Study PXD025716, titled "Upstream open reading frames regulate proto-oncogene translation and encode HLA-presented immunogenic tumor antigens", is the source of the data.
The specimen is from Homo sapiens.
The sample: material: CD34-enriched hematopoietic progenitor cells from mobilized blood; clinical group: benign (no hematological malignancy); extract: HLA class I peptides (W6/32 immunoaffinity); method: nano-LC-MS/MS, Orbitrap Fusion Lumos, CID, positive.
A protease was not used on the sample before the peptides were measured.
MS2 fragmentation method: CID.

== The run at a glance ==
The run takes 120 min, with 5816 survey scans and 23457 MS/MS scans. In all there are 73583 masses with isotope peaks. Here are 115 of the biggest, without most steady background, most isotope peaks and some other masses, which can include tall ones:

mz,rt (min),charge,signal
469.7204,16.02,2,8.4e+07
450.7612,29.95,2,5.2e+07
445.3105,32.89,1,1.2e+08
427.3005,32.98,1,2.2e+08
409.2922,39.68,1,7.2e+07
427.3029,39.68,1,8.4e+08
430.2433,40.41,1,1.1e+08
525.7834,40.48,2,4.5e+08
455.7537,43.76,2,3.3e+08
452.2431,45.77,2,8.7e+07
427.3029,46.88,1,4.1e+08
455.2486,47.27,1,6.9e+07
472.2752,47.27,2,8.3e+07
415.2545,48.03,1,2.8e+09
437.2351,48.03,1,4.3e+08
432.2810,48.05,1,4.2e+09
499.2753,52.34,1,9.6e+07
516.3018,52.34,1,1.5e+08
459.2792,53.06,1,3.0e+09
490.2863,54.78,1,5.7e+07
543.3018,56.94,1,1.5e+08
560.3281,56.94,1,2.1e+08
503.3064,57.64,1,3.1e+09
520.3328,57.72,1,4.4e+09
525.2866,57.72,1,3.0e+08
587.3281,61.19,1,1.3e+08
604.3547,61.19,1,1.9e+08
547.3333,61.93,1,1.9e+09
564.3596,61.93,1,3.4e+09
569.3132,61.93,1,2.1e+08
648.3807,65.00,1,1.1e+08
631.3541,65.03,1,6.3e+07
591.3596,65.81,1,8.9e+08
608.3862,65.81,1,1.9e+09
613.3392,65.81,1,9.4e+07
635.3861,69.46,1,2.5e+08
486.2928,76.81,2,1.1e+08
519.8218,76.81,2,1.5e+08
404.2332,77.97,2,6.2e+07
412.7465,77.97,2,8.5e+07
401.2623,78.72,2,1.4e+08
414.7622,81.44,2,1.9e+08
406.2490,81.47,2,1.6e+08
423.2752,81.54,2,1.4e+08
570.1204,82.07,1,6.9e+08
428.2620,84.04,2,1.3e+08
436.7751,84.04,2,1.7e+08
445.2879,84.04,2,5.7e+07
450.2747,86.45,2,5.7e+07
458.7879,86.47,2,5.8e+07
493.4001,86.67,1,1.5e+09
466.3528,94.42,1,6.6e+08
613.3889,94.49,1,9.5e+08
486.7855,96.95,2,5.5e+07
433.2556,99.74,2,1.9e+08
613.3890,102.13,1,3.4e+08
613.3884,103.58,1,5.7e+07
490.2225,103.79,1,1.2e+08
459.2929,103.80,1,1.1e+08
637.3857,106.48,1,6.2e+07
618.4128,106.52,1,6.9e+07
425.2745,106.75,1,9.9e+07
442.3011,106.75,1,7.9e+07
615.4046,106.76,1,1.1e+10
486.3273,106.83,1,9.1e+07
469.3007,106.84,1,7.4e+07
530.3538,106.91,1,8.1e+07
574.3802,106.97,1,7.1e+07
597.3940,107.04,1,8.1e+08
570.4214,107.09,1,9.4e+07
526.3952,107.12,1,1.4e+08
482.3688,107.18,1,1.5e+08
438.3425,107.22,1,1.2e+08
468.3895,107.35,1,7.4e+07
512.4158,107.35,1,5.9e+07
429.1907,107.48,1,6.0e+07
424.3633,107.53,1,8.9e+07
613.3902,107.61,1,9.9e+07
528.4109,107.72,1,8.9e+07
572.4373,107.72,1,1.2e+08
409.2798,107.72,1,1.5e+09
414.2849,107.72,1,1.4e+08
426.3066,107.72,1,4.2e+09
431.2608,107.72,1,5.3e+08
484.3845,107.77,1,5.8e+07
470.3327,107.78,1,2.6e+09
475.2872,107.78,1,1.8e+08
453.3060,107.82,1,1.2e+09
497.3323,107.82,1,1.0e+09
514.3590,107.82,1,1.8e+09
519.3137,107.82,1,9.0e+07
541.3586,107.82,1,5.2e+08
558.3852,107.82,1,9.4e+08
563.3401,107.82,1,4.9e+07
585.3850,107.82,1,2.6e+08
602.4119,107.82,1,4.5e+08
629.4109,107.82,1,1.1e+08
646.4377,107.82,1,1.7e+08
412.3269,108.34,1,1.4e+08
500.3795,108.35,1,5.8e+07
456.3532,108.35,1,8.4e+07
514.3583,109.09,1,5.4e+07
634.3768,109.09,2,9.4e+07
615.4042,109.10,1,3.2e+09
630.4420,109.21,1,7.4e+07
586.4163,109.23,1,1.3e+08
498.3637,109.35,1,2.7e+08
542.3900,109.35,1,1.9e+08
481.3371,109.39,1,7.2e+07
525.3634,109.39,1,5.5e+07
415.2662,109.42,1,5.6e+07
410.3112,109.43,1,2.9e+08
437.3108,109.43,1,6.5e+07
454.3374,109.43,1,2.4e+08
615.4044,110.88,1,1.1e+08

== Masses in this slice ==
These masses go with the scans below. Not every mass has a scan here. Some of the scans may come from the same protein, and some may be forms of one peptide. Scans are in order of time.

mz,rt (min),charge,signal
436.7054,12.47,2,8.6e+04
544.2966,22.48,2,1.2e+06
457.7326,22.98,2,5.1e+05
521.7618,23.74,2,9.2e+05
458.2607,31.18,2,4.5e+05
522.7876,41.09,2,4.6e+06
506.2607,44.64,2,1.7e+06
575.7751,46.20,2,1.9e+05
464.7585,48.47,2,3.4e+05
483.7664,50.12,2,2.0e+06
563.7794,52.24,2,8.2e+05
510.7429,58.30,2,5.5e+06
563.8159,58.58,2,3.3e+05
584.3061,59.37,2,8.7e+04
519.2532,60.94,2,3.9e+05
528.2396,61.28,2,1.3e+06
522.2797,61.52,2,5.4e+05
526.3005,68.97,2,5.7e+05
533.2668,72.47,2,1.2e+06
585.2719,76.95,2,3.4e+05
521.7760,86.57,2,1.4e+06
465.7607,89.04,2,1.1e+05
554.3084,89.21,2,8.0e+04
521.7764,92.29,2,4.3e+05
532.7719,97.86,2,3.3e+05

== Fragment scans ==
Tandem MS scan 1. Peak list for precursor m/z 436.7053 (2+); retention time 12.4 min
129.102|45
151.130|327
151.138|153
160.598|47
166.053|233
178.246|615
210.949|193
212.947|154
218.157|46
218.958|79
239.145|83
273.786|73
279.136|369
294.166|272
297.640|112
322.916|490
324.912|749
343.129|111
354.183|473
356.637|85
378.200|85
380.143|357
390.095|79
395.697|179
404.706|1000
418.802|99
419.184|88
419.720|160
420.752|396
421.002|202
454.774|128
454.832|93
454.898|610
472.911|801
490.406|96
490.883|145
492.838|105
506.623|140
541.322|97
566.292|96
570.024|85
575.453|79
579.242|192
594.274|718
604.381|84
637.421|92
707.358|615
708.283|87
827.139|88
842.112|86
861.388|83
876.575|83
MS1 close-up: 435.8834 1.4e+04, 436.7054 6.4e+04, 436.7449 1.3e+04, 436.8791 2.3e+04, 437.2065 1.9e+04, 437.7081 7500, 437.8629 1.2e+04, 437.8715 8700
Interpreted peaks: y1 at 166.05 | y2 at 279.14 | b2 at 294.17 | b6++ at 297.64 | b7++ at 354.18 | parent-CH4SO++ at 404.71 | y6 at 579.24 | b6 at 594.27 | b7 at 707.36
Assignment: HRAGGDLM(ox), very likely

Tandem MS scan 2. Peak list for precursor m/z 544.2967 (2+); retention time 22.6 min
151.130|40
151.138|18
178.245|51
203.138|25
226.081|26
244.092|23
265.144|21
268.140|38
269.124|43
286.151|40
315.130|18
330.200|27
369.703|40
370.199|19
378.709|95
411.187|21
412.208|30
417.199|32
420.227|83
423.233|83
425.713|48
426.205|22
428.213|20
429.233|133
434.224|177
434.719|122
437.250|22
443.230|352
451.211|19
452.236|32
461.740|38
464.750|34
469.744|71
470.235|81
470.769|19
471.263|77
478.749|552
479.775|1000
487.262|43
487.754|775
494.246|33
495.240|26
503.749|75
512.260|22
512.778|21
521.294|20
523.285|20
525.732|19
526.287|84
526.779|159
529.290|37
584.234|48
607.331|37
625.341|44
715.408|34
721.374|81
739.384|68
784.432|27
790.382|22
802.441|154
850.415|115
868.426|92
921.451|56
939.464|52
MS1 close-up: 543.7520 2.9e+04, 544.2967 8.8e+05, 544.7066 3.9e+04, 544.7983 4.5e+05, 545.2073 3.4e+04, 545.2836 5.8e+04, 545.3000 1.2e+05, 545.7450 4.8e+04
Interpreted peaks: y2 at 203.14 | int NE-H2O at 226.08 | int NE at 244.09 | b4++ at 265.14 | b2-H2O at 268.14 | b2-NH3 at 269.12 | b2 at 286.15 | int NEA at 315.13 | b6-H2O++ at 369.70 | b6-NH3++ at 370.20 | b6++ at 378.71 | y4-H2O at 428.21 | b7-H2O++ at 434.22 | b7-NH3++ at 434.72 | b7++ at 443.23 | b8-H2O++ at 469.74 | b8-NH3++ at 470.24 | y8-H2O++ at 470.77 | y8-NH3++ at 471.26 | b8++ at 478.75 | y8++ at 479.78 | b4-NH3 at 512.26 | b5-NH3 at 625.34 | y6 at 715.41 | b6-NH3 at 739.38 | y7-H2O at 784.43 | y7 at 802.44 | b7-NH3 at 868.43 | b8-NH3 at 939.46
Assignment: ERSRLNEAL, near certain

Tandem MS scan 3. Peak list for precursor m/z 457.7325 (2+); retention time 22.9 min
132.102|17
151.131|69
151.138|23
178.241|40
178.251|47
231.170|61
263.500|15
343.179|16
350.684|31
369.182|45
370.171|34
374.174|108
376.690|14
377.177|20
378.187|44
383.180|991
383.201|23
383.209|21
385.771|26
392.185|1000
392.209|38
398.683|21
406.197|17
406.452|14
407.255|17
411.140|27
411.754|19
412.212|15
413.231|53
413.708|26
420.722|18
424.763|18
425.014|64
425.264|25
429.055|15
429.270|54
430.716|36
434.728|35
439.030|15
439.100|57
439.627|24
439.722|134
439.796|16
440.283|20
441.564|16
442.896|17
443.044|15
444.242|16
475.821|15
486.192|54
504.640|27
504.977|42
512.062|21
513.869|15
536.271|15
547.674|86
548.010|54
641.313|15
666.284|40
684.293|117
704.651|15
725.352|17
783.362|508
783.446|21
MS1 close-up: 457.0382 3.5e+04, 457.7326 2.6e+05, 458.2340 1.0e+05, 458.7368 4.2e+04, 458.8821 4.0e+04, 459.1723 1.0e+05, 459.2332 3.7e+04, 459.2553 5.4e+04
Interpreted peaks: y1 at 132.10 | y2 at 231.17 | b8-H2O++ at 383.18 | b8++ at 392.19 | y4 at 429.27 | b5 at 486.19 | b7-H2O at 666.28 | b7 at 684.29 | b8 at 783.36
Assignment: SHSSSPTVL, very likely

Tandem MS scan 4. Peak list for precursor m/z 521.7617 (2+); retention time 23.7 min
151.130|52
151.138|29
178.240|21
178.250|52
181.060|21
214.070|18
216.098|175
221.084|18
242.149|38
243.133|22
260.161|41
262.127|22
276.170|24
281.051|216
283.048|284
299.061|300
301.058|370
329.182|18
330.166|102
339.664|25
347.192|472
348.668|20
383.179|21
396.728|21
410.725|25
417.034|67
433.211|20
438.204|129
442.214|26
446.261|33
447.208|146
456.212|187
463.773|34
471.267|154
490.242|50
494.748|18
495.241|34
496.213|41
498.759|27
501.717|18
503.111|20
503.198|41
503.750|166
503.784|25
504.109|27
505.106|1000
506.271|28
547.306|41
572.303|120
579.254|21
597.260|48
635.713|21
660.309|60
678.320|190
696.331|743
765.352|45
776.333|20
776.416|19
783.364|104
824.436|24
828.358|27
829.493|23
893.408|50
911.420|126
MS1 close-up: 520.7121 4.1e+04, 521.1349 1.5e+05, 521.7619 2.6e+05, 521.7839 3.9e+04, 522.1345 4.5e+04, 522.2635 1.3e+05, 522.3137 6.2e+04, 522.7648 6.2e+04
Interpreted peaks: y2-H2O at 242.15 | y2-NH3 at 243.13 | y2 at 260.16 | y3-H2O at 329.18 | y3-NH3 at 330.17 | b6-H2O++ at 339.66 | y3 at 347.19 | b6++ at 348.67 | b7-H2O++ at 383.18 | y4 at 446.26 | b8-H2O++ at 447.21 | b8++ at 456.21 | b4 at 496.21 | y5 at 547.31 | b5-H2O at 579.25 | b5 at 597.26 | b6-H2O at 678.32 | b6 at 696.33 | b7-H2O at 765.35 | y7 at 776.42 | b7 at 783.36 | b8-H2O at 893.41 | b8 at 911.42
Assignment: EHTQTVSQL, near certain

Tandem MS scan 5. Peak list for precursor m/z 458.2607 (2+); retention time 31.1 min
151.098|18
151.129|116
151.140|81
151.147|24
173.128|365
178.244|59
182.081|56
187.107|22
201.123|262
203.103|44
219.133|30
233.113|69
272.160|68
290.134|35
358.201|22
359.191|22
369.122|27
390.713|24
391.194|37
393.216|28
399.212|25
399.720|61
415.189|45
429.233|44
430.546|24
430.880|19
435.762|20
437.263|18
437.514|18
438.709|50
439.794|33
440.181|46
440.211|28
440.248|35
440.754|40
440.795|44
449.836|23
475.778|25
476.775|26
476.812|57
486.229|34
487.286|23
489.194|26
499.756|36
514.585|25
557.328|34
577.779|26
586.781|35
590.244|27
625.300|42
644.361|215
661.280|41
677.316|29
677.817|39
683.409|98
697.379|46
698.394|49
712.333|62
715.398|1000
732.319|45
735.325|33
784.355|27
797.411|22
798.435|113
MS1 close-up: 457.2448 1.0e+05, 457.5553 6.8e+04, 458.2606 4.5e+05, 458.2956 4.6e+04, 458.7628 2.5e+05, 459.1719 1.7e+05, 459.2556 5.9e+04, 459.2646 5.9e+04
Interpreted peaks: a2 at 173.13 | b2 at 201.12 | y2 at 233.11 | b3 at 272.16 | y7++ at 358.20 | b4 at 359.19 | b8-H2O++ at 390.71 | b8++ at 399.72 | y4 at 429.23 | int KPVD at 440.25 | b5 at 487.29 | y5 at 557.33 | y6 at 644.36 | b7 at 683.41 | y7 at 715.40 | b8 at 798.44
Assignment: SLASKPVDV, near certain

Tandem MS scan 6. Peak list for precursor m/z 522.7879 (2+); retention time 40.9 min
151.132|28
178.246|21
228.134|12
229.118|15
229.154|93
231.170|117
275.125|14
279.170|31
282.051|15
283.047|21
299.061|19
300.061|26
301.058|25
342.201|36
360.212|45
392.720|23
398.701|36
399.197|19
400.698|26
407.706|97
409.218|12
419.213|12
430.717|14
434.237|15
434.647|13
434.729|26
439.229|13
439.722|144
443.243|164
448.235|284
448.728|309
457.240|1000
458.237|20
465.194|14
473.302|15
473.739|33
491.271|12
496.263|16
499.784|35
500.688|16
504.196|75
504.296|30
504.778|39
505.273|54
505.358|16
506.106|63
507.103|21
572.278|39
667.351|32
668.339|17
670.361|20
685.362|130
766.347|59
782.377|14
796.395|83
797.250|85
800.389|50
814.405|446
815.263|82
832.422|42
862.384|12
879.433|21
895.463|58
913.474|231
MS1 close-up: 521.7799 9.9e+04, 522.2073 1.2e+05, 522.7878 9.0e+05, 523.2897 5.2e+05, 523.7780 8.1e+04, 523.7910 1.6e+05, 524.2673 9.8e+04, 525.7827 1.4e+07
Interpreted peaks: int NI at 228.13 | int EV at 229.12 | y2 at 231.17 | y3-H2O at 342.20 | y3 at 360.21 | b7-H2O++ at 398.70 | b7-NH3++ at 399.20 | b7++ at 407.71 | b8-H2O++ at 448.24 | b8-NH3++ at 448.73 | b8++ at 457.24 | b4 at 458.24 | y4 at 473.30 | b5 at 572.28 | b6-H2O at 667.35 | b6-NH3 at 668.34 | b6 at 685.36 | b7-H2O at 796.40 | b7 at 814.41 | b8-H2O at 895.46 | b8 at 913.47
Assignment: ERATNIEVL, near certain

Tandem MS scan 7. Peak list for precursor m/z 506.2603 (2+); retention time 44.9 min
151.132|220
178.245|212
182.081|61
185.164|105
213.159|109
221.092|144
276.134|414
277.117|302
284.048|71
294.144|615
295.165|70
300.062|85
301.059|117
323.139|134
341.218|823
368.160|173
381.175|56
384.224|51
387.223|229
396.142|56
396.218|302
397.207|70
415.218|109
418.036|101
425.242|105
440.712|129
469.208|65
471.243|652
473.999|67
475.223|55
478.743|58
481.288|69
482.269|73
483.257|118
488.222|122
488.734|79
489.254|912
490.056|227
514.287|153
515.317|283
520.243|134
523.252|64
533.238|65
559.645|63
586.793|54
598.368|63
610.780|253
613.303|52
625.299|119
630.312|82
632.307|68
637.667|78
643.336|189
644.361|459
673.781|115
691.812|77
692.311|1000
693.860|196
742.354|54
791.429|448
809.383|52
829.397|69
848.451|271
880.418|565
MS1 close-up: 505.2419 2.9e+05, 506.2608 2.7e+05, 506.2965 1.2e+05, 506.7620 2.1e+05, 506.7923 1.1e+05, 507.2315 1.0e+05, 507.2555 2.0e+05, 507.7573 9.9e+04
Interpreted peaks: b2 at 221.09 | b3 at 368.16 | int KPSA at 384.22 | y4 at 387.22 | y7++ at 396.22 | b8++ at 440.71 | y5 at 515.32 | b5 at 625.30 | y6 at 644.36 | y7 at 791.43 | b7 at 809.38 | y8 at 848.45 | b8 at 880.42
Assignment: YGFEKPSAI, near certain

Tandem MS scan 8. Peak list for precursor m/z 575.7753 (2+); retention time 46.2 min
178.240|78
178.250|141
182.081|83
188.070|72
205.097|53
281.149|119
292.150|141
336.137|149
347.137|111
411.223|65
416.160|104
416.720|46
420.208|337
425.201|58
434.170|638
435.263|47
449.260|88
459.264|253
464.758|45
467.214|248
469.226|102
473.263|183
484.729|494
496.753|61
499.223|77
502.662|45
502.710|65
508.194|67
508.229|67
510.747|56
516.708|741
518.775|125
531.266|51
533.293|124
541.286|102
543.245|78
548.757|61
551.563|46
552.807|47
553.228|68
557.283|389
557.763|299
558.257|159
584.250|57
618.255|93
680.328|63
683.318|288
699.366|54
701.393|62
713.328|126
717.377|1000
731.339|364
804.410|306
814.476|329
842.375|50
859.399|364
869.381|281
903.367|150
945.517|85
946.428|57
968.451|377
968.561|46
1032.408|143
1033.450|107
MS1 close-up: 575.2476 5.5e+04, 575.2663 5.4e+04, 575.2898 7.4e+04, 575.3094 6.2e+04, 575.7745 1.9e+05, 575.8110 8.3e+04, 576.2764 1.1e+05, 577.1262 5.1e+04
Interpreted peaks: y3 at 292.15 | b3 at 347.14 | b4-H2O at 416.16 | y4 at 420.21 | b4 at 434.17 | y5 at 533.29 | b6 at 618.26 | y7-H2O at 699.37 | b7-H2O at 713.33 | y7 at 717.38 | b7 at 731.34 | y8 at 804.41 | b8-NH3 at 842.38 | b8 at 859.40 | b9 at 946.43
Assignment: SMQSPSLQSSV, near certain

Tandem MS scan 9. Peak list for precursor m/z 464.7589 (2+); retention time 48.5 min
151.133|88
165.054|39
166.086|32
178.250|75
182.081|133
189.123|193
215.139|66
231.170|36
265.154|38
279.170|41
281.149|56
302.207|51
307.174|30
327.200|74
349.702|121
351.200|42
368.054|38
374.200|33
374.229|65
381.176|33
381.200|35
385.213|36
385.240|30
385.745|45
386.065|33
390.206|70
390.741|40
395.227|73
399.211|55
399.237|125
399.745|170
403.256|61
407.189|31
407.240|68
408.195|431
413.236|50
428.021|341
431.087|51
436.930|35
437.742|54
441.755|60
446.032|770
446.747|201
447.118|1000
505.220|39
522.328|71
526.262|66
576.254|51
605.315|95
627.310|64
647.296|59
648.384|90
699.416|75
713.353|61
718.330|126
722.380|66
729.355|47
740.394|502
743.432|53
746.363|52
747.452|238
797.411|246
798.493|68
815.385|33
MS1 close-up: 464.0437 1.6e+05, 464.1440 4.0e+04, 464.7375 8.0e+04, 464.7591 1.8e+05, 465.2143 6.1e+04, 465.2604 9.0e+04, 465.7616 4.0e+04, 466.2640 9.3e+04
Interpreted peaks: y2 at 189.12 | y3 at 302.21 | b8-H2O++ at 390.21 | b8++ at 399.21 | y4 at 403.26 | b5 at 526.26 | b6 at 627.31 | b7-H2O at 722.38 | b7 at 740.39 | b8 at 797.41
Assignment: SHSLTTLGL, very likely

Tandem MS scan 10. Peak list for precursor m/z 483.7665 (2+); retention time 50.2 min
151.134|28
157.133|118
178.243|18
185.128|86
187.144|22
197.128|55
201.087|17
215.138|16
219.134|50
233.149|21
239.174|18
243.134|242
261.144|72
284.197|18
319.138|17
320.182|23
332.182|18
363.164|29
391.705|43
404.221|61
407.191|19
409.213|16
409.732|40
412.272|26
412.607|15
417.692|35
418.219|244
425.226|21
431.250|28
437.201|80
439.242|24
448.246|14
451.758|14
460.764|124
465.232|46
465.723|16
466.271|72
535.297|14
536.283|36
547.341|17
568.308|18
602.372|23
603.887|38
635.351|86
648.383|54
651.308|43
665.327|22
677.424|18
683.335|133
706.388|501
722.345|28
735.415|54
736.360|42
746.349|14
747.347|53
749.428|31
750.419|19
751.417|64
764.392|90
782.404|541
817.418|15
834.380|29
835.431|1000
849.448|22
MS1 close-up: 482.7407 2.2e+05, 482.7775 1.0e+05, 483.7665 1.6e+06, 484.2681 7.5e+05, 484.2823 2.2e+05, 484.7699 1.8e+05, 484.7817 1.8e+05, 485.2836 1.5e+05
Interpreted peaks: a2 at 157.13 | b2 at 185.13 | int AE at 201.09 | y2-H2O at 243.13 | y2 at 261.14 | b3 at 284.20 | y3 at 332.18 | y7++ at 391.71 | b8-H2O++ at 409.21 | b8++ at 418.22 | y4 at 431.25 | y8-H2O++ at 439.24 | y8++ at 448.25 | b5 at 536.28 | y5 at 568.31 | b6 at 635.35 | y6-H2O at 665.33 | y6 at 683.34 | b7 at 706.39 | y7-H2O at 764.39 | y7 at 782.40 | b8-H2O at 817.42 | b8 at 835.43
Assignment: ALVDHVAEL, near certain

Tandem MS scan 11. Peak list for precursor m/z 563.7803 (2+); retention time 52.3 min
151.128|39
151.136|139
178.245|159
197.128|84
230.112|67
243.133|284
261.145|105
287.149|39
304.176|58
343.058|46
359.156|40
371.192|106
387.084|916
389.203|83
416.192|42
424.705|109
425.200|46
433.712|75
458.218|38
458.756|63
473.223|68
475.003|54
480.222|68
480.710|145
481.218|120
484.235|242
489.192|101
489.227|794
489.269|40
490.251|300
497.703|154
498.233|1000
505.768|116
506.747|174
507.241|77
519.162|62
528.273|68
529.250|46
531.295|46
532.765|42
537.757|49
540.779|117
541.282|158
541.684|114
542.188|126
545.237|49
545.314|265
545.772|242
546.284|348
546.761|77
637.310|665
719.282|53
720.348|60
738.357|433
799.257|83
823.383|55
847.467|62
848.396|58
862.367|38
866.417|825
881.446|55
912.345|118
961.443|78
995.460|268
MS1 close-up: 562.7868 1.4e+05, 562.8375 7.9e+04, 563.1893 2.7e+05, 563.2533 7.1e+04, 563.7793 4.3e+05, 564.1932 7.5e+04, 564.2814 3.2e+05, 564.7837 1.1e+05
Interpreted peaks: int TQ at 230.11 | y2-H2O at 243.13 | y2 at 261.15 | b2-NH3 at 287.15 | b2 at 304.18 | int TQE at 359.16 | y3-H2O at 371.19 | y3 at 389.20 | b7-H2O++ at 424.71 | b7-NH3++ at 425.20 | b7++ at 433.71 | b8-H2O++ at 489.23 | y4 at 490.25 | b8++ at 498.23 | b5 at 637.31 | b6-H2O at 720.35 | b6 at 738.36 | y7 at 823.38 | b7 at 866.42 | b8 at 995.46
Assignment: FRDAFTQEL, very likely

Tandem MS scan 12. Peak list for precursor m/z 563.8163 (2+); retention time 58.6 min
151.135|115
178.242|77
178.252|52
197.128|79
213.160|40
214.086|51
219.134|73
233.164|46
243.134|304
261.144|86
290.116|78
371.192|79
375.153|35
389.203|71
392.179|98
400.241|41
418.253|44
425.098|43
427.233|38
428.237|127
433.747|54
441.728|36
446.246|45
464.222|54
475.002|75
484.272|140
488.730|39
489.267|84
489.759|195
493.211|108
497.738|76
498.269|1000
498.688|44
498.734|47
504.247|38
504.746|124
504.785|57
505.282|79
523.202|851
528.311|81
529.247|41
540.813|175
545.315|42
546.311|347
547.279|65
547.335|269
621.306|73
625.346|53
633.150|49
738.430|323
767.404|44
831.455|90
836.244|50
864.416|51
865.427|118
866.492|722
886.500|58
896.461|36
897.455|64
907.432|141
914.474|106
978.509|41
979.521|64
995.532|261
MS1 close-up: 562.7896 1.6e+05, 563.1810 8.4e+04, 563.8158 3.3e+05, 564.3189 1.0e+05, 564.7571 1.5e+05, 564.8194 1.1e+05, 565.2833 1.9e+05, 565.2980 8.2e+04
Interpreted peaks: b2 at 213.16 | y2-H2O at 243.13 | y2 at 261.14 | y3-H2O at 371.19 | y3 at 389.20 | b7++ at 433.75 | y4-H2O at 484.27 | b8-H2O++ at 489.27 | b8-NH3++ at 489.76 | b8++ at 498.27 | y8-H2O++ at 505.28 | b5 at 625.35 | b6 at 738.43 | y6 at 767.40 | b7 at 866.49 | y7-H2O at 896.46 | y7 at 914.47 | b8-NH3 at 978.51 | b8 at 995.53
Assignment: VLFHQLQEI, near certain

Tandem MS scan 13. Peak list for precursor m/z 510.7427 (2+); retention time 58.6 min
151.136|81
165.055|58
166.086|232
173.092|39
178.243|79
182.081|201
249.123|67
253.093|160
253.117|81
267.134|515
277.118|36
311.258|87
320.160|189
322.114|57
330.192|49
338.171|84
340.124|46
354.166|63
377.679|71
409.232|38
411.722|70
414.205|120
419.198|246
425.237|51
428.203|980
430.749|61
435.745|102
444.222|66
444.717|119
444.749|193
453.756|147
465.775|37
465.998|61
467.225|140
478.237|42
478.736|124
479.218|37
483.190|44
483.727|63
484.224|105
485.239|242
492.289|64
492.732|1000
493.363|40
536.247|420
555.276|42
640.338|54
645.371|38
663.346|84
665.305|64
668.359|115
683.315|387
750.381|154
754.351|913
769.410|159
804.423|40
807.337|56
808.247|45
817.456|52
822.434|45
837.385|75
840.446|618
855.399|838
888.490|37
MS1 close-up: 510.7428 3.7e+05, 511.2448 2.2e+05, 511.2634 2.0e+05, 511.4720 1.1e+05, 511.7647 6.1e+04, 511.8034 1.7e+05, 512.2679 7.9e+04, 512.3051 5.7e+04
Interpreted peaks: y1 at 166.09 | int AT at 173.09 | y2-H2O at 249.12 | b2 at 253.09 | y2 at 267.13 | y3-H2O at 320.16 | b3-H2O at 322.11 | y3 at 338.17 | b3 at 340.12 | b7++ at 377.68 | b8-H2O++ at 419.20 | b8++ at 428.20 | y8-H2O++ at 444.22 | y4-H2O at 467.23 | y4 at 485.24 | b5 at 536.25 | y6-H2O at 663.35 | b6-H2O at 665.31 | b6 at 683.32 | y7-H2O at 750.38 | b7 at 754.35 | b8-H2O at 837.39 | b8 at 855.40
Assignment: DHSPVFATF, near certain

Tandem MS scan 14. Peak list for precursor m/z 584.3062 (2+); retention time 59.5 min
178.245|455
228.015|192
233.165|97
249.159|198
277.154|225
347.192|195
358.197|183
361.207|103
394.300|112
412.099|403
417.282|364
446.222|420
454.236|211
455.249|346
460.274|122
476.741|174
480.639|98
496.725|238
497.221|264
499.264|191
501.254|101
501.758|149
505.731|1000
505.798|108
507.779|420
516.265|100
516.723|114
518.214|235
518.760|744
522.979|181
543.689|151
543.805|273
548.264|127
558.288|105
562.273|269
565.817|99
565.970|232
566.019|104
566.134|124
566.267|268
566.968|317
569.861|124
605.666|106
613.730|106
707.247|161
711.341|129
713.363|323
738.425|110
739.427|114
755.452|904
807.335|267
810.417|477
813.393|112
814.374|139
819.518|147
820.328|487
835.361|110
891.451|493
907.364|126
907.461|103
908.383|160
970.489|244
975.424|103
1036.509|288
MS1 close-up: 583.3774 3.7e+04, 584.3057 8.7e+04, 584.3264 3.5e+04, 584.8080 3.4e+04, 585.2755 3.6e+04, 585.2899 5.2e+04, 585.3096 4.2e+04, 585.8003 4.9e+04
Interpreted peaks: a2 at 249.16 | b2 at 277.15 | y3 at 358.20 | b8++ at 454.24 | y4 at 455.25 | b9++ at 518.76 | b6 at 713.36 | b7 at 810.42 | y8 at 891.45 | b8 at 907.46 | b9 at 1036.51
Assignment: YLLDHAPPEI, near certain

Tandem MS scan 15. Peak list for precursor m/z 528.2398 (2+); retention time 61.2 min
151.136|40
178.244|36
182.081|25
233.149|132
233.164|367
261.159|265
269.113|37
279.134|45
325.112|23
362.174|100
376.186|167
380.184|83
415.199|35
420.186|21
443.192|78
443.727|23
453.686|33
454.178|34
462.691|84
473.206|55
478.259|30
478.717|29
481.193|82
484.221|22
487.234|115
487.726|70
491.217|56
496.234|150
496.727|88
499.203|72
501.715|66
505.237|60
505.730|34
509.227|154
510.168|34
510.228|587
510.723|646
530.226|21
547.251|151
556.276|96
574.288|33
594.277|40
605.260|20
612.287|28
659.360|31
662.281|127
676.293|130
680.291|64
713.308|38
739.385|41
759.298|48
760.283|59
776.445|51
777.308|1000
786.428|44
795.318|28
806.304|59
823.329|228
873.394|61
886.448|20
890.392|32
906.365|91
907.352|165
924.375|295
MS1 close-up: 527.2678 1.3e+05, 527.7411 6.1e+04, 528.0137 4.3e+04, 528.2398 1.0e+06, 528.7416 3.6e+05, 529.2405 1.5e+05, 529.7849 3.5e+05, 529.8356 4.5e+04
Interpreted peaks: y2 at 233.15 | a2 at 233.16 | b2 at 261.16 | y3-H2O at 362.17 | b3 at 376.19 | y3 at 380.18 | b4-H2O at 415.20 | y4-H2O at 491.22 | y4 at 509.23 | b5-NH3 at 530.23 | b5 at 547.25 | y5-H2O at 605.26 | y6-H2O at 662.28 | b6 at 676.29 | y6 at 680.29 | y7-H2O at 777.31 | y7 at 795.32 | b7-NH3 at 806.30 | b7 at 823.33 | y8-H2O at 890.39 | b8-H2O at 906.37 | b8-NH3 at 907.35 | b8 at 924.38
Assignment: FLDGNEM(ox)TL, near certain

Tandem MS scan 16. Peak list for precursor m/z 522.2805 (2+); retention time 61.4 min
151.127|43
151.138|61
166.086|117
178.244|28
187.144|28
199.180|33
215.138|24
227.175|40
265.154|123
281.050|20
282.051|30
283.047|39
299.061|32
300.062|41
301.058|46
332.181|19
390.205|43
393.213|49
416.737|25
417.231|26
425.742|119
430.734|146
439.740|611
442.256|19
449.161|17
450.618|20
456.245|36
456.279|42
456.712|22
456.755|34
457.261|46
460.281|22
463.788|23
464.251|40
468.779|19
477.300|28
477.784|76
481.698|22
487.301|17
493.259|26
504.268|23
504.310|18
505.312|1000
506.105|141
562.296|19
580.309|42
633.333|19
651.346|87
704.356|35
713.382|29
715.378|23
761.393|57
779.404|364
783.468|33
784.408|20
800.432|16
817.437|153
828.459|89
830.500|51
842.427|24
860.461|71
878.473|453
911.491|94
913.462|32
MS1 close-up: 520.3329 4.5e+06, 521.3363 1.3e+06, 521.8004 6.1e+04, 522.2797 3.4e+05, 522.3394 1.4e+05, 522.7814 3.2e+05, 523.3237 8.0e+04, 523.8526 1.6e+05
Interpreted peaks: y1 at 166.09 | y2 at 265.15 | b7++ at 390.21 | y3 at 393.21 | b8-H2O++ at 430.73 | b8++ at 439.74 | y4 at 464.25 | b5-H2O at 562.30 | b5 at 580.31 | b6-H2O at 633.33 | b6 at 651.35 | b7-H2O at 761.39 | b7 at 779.40 | b8-H2O at 860.46 | b8 at 878.47
Assignment: EHISLAQVF, near certain
Likely interfering peptide: TLQEQIEAI [z=2] - b2 at 215.14 | y3 at 332.18 | b6 at 713.38 | b7 at 842.43 | b8 at 913.46

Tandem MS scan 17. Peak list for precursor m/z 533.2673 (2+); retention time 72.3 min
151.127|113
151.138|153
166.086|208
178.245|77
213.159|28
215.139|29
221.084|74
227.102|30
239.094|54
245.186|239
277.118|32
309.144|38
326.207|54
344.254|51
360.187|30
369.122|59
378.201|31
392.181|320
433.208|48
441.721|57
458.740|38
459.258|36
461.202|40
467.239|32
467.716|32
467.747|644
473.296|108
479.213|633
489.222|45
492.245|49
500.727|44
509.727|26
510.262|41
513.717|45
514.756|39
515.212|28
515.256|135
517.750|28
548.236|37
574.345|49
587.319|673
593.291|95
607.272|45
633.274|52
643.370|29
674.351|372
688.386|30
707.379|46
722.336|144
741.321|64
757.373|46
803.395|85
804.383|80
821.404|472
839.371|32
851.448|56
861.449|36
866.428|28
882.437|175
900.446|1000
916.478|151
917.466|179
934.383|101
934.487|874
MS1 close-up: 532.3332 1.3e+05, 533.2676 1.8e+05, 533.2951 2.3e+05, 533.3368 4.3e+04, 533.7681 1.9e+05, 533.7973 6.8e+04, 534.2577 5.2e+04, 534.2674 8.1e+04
Interpreted peaks: y1 at 166.09 | int PE at 227.10 | y2-H2O at 277.12 | y3 at 392.18 | b4 at 459.26 | y4-H2O at 461.20 | y4 at 479.21 | b5 at 587.32 | y5 at 607.27 | b6 at 674.35 | b8-H2O at 882.44 | b8 at 900.45
Assignment: LPTFQSPEF, near certain
Likely interfering peptide: TLYNTEVLL [z=2] - b2 at 215.14 | y2 at 245.19 | y3 at 344.25 | b3 at 378.20 | y4 at 473.30 | b4 at 492.25 | y5 at 574.35 | b5 at 593.29 | y6 at 688.39 | b6 at 722.34 | b7 at 821.40 | y7 at 851.45 | b8 at 934.49

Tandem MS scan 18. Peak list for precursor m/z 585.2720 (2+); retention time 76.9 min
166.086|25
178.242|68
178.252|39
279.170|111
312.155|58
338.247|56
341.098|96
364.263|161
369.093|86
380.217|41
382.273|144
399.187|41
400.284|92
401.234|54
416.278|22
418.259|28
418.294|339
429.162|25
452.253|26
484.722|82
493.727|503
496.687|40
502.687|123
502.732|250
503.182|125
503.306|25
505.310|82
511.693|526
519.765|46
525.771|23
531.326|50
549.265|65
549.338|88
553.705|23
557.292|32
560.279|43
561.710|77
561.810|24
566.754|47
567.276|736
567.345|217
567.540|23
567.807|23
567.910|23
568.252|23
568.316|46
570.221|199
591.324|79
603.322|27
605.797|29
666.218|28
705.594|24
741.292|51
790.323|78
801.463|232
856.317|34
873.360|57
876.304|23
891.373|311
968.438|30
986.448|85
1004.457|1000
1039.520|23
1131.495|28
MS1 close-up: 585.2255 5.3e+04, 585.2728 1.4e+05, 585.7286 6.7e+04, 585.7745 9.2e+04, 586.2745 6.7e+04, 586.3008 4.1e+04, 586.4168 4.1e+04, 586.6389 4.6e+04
Interpreted peaks: y1 at 166.09 | y2 at 279.17 | y3 at 380.22 | b7 at 790.32 | b8-H2O at 873.36 | b8 at 891.37 | b9-H2O at 986.45 | b9 at 1004.46
Assignment: EPFSEEATLF, very likely

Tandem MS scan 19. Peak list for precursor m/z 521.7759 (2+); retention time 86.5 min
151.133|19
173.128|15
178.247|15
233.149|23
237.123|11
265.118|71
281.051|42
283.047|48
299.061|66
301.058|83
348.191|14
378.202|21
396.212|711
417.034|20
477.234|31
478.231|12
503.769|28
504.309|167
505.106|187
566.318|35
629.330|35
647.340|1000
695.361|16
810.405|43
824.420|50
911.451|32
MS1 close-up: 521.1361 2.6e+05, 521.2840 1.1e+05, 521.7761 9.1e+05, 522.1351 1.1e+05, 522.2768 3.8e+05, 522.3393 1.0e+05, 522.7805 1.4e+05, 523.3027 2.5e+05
Interpreted peaks: a2 at 173.13 | y2 at 233.15 | int YT-CO at 237.12 | int YT at 265.12 | b3 at 348.19 | y3-H2O at 378.20 | y3 at 396.21 | b4 at 477.23 | y5 at 566.32 | b6-H2O at 629.33 | b6 at 647.34 | y6 at 695.36 | b7 at 810.41 | y7-H2O at 824.42 | b8 at 911.45
Assignment: SLFEAVYTL, toss-up or SLFEGIYTI, toss-up
The evidence is split between these peptides.

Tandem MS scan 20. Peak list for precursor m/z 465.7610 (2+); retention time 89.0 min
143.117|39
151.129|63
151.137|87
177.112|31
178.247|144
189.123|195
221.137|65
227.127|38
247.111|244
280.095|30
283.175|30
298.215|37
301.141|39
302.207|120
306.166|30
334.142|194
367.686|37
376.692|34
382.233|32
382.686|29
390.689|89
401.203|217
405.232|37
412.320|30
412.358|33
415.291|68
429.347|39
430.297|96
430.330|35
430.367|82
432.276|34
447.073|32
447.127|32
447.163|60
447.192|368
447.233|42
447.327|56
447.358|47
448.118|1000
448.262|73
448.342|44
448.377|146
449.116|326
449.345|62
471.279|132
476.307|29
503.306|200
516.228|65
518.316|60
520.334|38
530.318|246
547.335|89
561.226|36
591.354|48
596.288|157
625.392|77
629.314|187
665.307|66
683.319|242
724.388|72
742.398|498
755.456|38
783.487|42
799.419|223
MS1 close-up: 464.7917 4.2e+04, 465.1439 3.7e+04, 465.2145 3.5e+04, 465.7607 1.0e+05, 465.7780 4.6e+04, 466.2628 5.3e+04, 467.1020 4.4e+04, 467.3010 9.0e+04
Interpreted peaks: y2 at 189.12 | y3 at 302.21 | b4 at 401.20 | y4 at 415.29 | b5 at 516.23 | y5 at 530.32 | b6 at 629.31 | b7-H2O at 724.39 | b7 at 742.40 | b8 at 799.42
Assignment: SLAEDLLGL, toss-up or IAESDILVA, long shot
The evidence is split between these peptides.

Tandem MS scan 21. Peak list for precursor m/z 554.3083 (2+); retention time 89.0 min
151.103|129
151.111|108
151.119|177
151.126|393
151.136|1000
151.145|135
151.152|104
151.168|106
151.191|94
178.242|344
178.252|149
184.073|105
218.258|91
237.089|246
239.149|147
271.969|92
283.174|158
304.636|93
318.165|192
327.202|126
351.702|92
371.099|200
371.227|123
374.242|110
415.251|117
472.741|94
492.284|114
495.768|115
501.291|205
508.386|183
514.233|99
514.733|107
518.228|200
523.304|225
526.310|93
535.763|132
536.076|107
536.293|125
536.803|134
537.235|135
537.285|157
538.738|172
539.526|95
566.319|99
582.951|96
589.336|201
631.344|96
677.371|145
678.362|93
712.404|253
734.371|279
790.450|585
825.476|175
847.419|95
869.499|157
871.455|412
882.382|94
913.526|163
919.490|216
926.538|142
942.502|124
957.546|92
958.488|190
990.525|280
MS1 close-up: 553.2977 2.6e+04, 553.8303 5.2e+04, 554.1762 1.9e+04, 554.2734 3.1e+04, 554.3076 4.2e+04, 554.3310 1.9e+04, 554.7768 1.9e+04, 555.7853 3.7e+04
Interpreted peaks: y3 at 318.17 | b6 at 790.45 | b7 at 919.49 | b8 at 990.53
Assignment: ILTWYIEAV, very likely

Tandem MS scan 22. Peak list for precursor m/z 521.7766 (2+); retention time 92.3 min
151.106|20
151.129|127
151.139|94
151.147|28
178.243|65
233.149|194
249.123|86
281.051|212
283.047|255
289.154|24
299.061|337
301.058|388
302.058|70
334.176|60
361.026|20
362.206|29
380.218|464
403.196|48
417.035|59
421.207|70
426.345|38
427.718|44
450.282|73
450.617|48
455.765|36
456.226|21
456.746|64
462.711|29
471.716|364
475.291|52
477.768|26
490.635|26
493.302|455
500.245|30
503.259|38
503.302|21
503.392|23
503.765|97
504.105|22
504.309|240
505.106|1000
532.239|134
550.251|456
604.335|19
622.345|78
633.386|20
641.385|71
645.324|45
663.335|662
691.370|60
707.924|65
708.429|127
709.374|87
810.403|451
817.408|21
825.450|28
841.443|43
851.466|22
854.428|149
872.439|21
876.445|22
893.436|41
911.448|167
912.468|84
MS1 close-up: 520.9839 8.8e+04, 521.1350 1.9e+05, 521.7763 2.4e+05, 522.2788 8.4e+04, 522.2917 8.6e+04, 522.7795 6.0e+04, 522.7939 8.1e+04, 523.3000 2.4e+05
Interpreted peaks: y2 at 233.15 | int FT at 249.12 | b3 at 334.18 | y3-H2O at 362.21 | y3 at 380.22 | b4-H2O at 403.20 | b4 at 421.21 | y4-H2O at 475.29 | y4 at 493.30 | b5-H2O at 532.24 | b5 at 550.25 | y5-H2O at 604.34 | y5 at 622.35 | b6-H2O at 645.32 | b6 at 663.34 | y6-H2O at 691.37 | y6 at 709.37 | b7 at 810.40 | y7-H2O at 854.43 | y7 at 872.44 | b8-H2O at 893.44 | b8 at 911.45
Assignment: GLYSELFTL, near certain

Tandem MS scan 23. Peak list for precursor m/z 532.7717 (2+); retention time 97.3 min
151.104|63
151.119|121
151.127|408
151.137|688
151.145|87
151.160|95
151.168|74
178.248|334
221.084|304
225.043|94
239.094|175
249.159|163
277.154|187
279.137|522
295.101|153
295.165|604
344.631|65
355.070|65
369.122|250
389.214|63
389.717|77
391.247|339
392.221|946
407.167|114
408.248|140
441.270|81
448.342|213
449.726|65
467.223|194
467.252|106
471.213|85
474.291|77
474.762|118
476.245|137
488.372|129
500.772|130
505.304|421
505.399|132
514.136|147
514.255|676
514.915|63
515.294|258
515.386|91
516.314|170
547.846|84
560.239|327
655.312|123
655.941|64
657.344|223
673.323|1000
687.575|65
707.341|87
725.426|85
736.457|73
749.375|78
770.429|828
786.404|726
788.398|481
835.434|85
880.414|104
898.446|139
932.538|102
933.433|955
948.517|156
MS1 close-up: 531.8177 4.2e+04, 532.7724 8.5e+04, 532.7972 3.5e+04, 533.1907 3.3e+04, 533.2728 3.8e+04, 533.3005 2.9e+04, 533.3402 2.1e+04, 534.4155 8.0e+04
Interpreted peaks: y2 at 279.14 | y3 at 392.22 | parent-CH4SO++ at 500.77 | y4 at 505.30 | b5 at 560.24 | b6-H2O at 655.31 | b6 at 673.32 | y6 at 749.38 | b7 at 786.40 | y7 at 880.41 | b8 at 933.43
Assignment: ALMDEILM(ox)L, near certain

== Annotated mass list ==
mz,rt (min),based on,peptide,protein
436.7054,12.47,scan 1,HRAGGDLM(ox),DGKZ
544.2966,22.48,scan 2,ERSRLNEAL,PDE4DIP
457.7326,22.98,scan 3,SHSSSPTVL,RUNX2
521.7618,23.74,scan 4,EHTQTVSQL,GCC2
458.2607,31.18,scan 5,SLASKPVDV,TMEM38B
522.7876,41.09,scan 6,ERATNIEVL,CSDE1
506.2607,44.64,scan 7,YGFEKPSAI,EIF4A1 (or a close relative)
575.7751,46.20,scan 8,SMQSPSLQSSV,STIM1
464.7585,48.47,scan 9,SHSLTTLGL,TMPO
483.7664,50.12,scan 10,ALVDHVAEL,MYO1G
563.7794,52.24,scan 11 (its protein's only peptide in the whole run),FRDAFTQEL,NCBP2AS2 (rests on one peptide)
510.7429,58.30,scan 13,DHSPVFATF,INPP5D
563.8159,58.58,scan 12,VLFHQLQEI,MTO1
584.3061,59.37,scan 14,YLLDHAPPEI,DGKZ
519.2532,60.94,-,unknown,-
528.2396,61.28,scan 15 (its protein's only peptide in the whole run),FLDGNEM(ox)TL,CLIC4 (rests on one peptide)
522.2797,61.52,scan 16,EHISLAQVF,ABCA2
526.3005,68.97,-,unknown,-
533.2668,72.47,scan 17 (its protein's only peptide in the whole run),LPTFQSPEF,SNX5 (rests on one peptide)
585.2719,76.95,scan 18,EPFSEEATLF,SND1
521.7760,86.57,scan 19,SLFEAVYTL (only a guess),-
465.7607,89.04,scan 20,SLAEDLLGL (only a guess),"TRADD, if the peptide is right"
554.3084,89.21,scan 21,ILTWYIEAV,ABCA2
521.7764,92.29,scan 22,GLYSELFTL,MYO18A
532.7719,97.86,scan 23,ALMDEILM(ox)L,SYNE1

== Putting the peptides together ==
- Scans 1 and 14: 2 peptides of Diacylglycerol kinase zeta (DGKZ, Q13574). These scans cover residues 810-817 and 841-850 of its 928 residues.
- Scans 16 and 21: 2 peptides of ATP-binding cassette sub-family A member 2 (ABCA2, Q9BZC7). These scans cover residues 908-916 and 2323-2331 of its 2435 residues.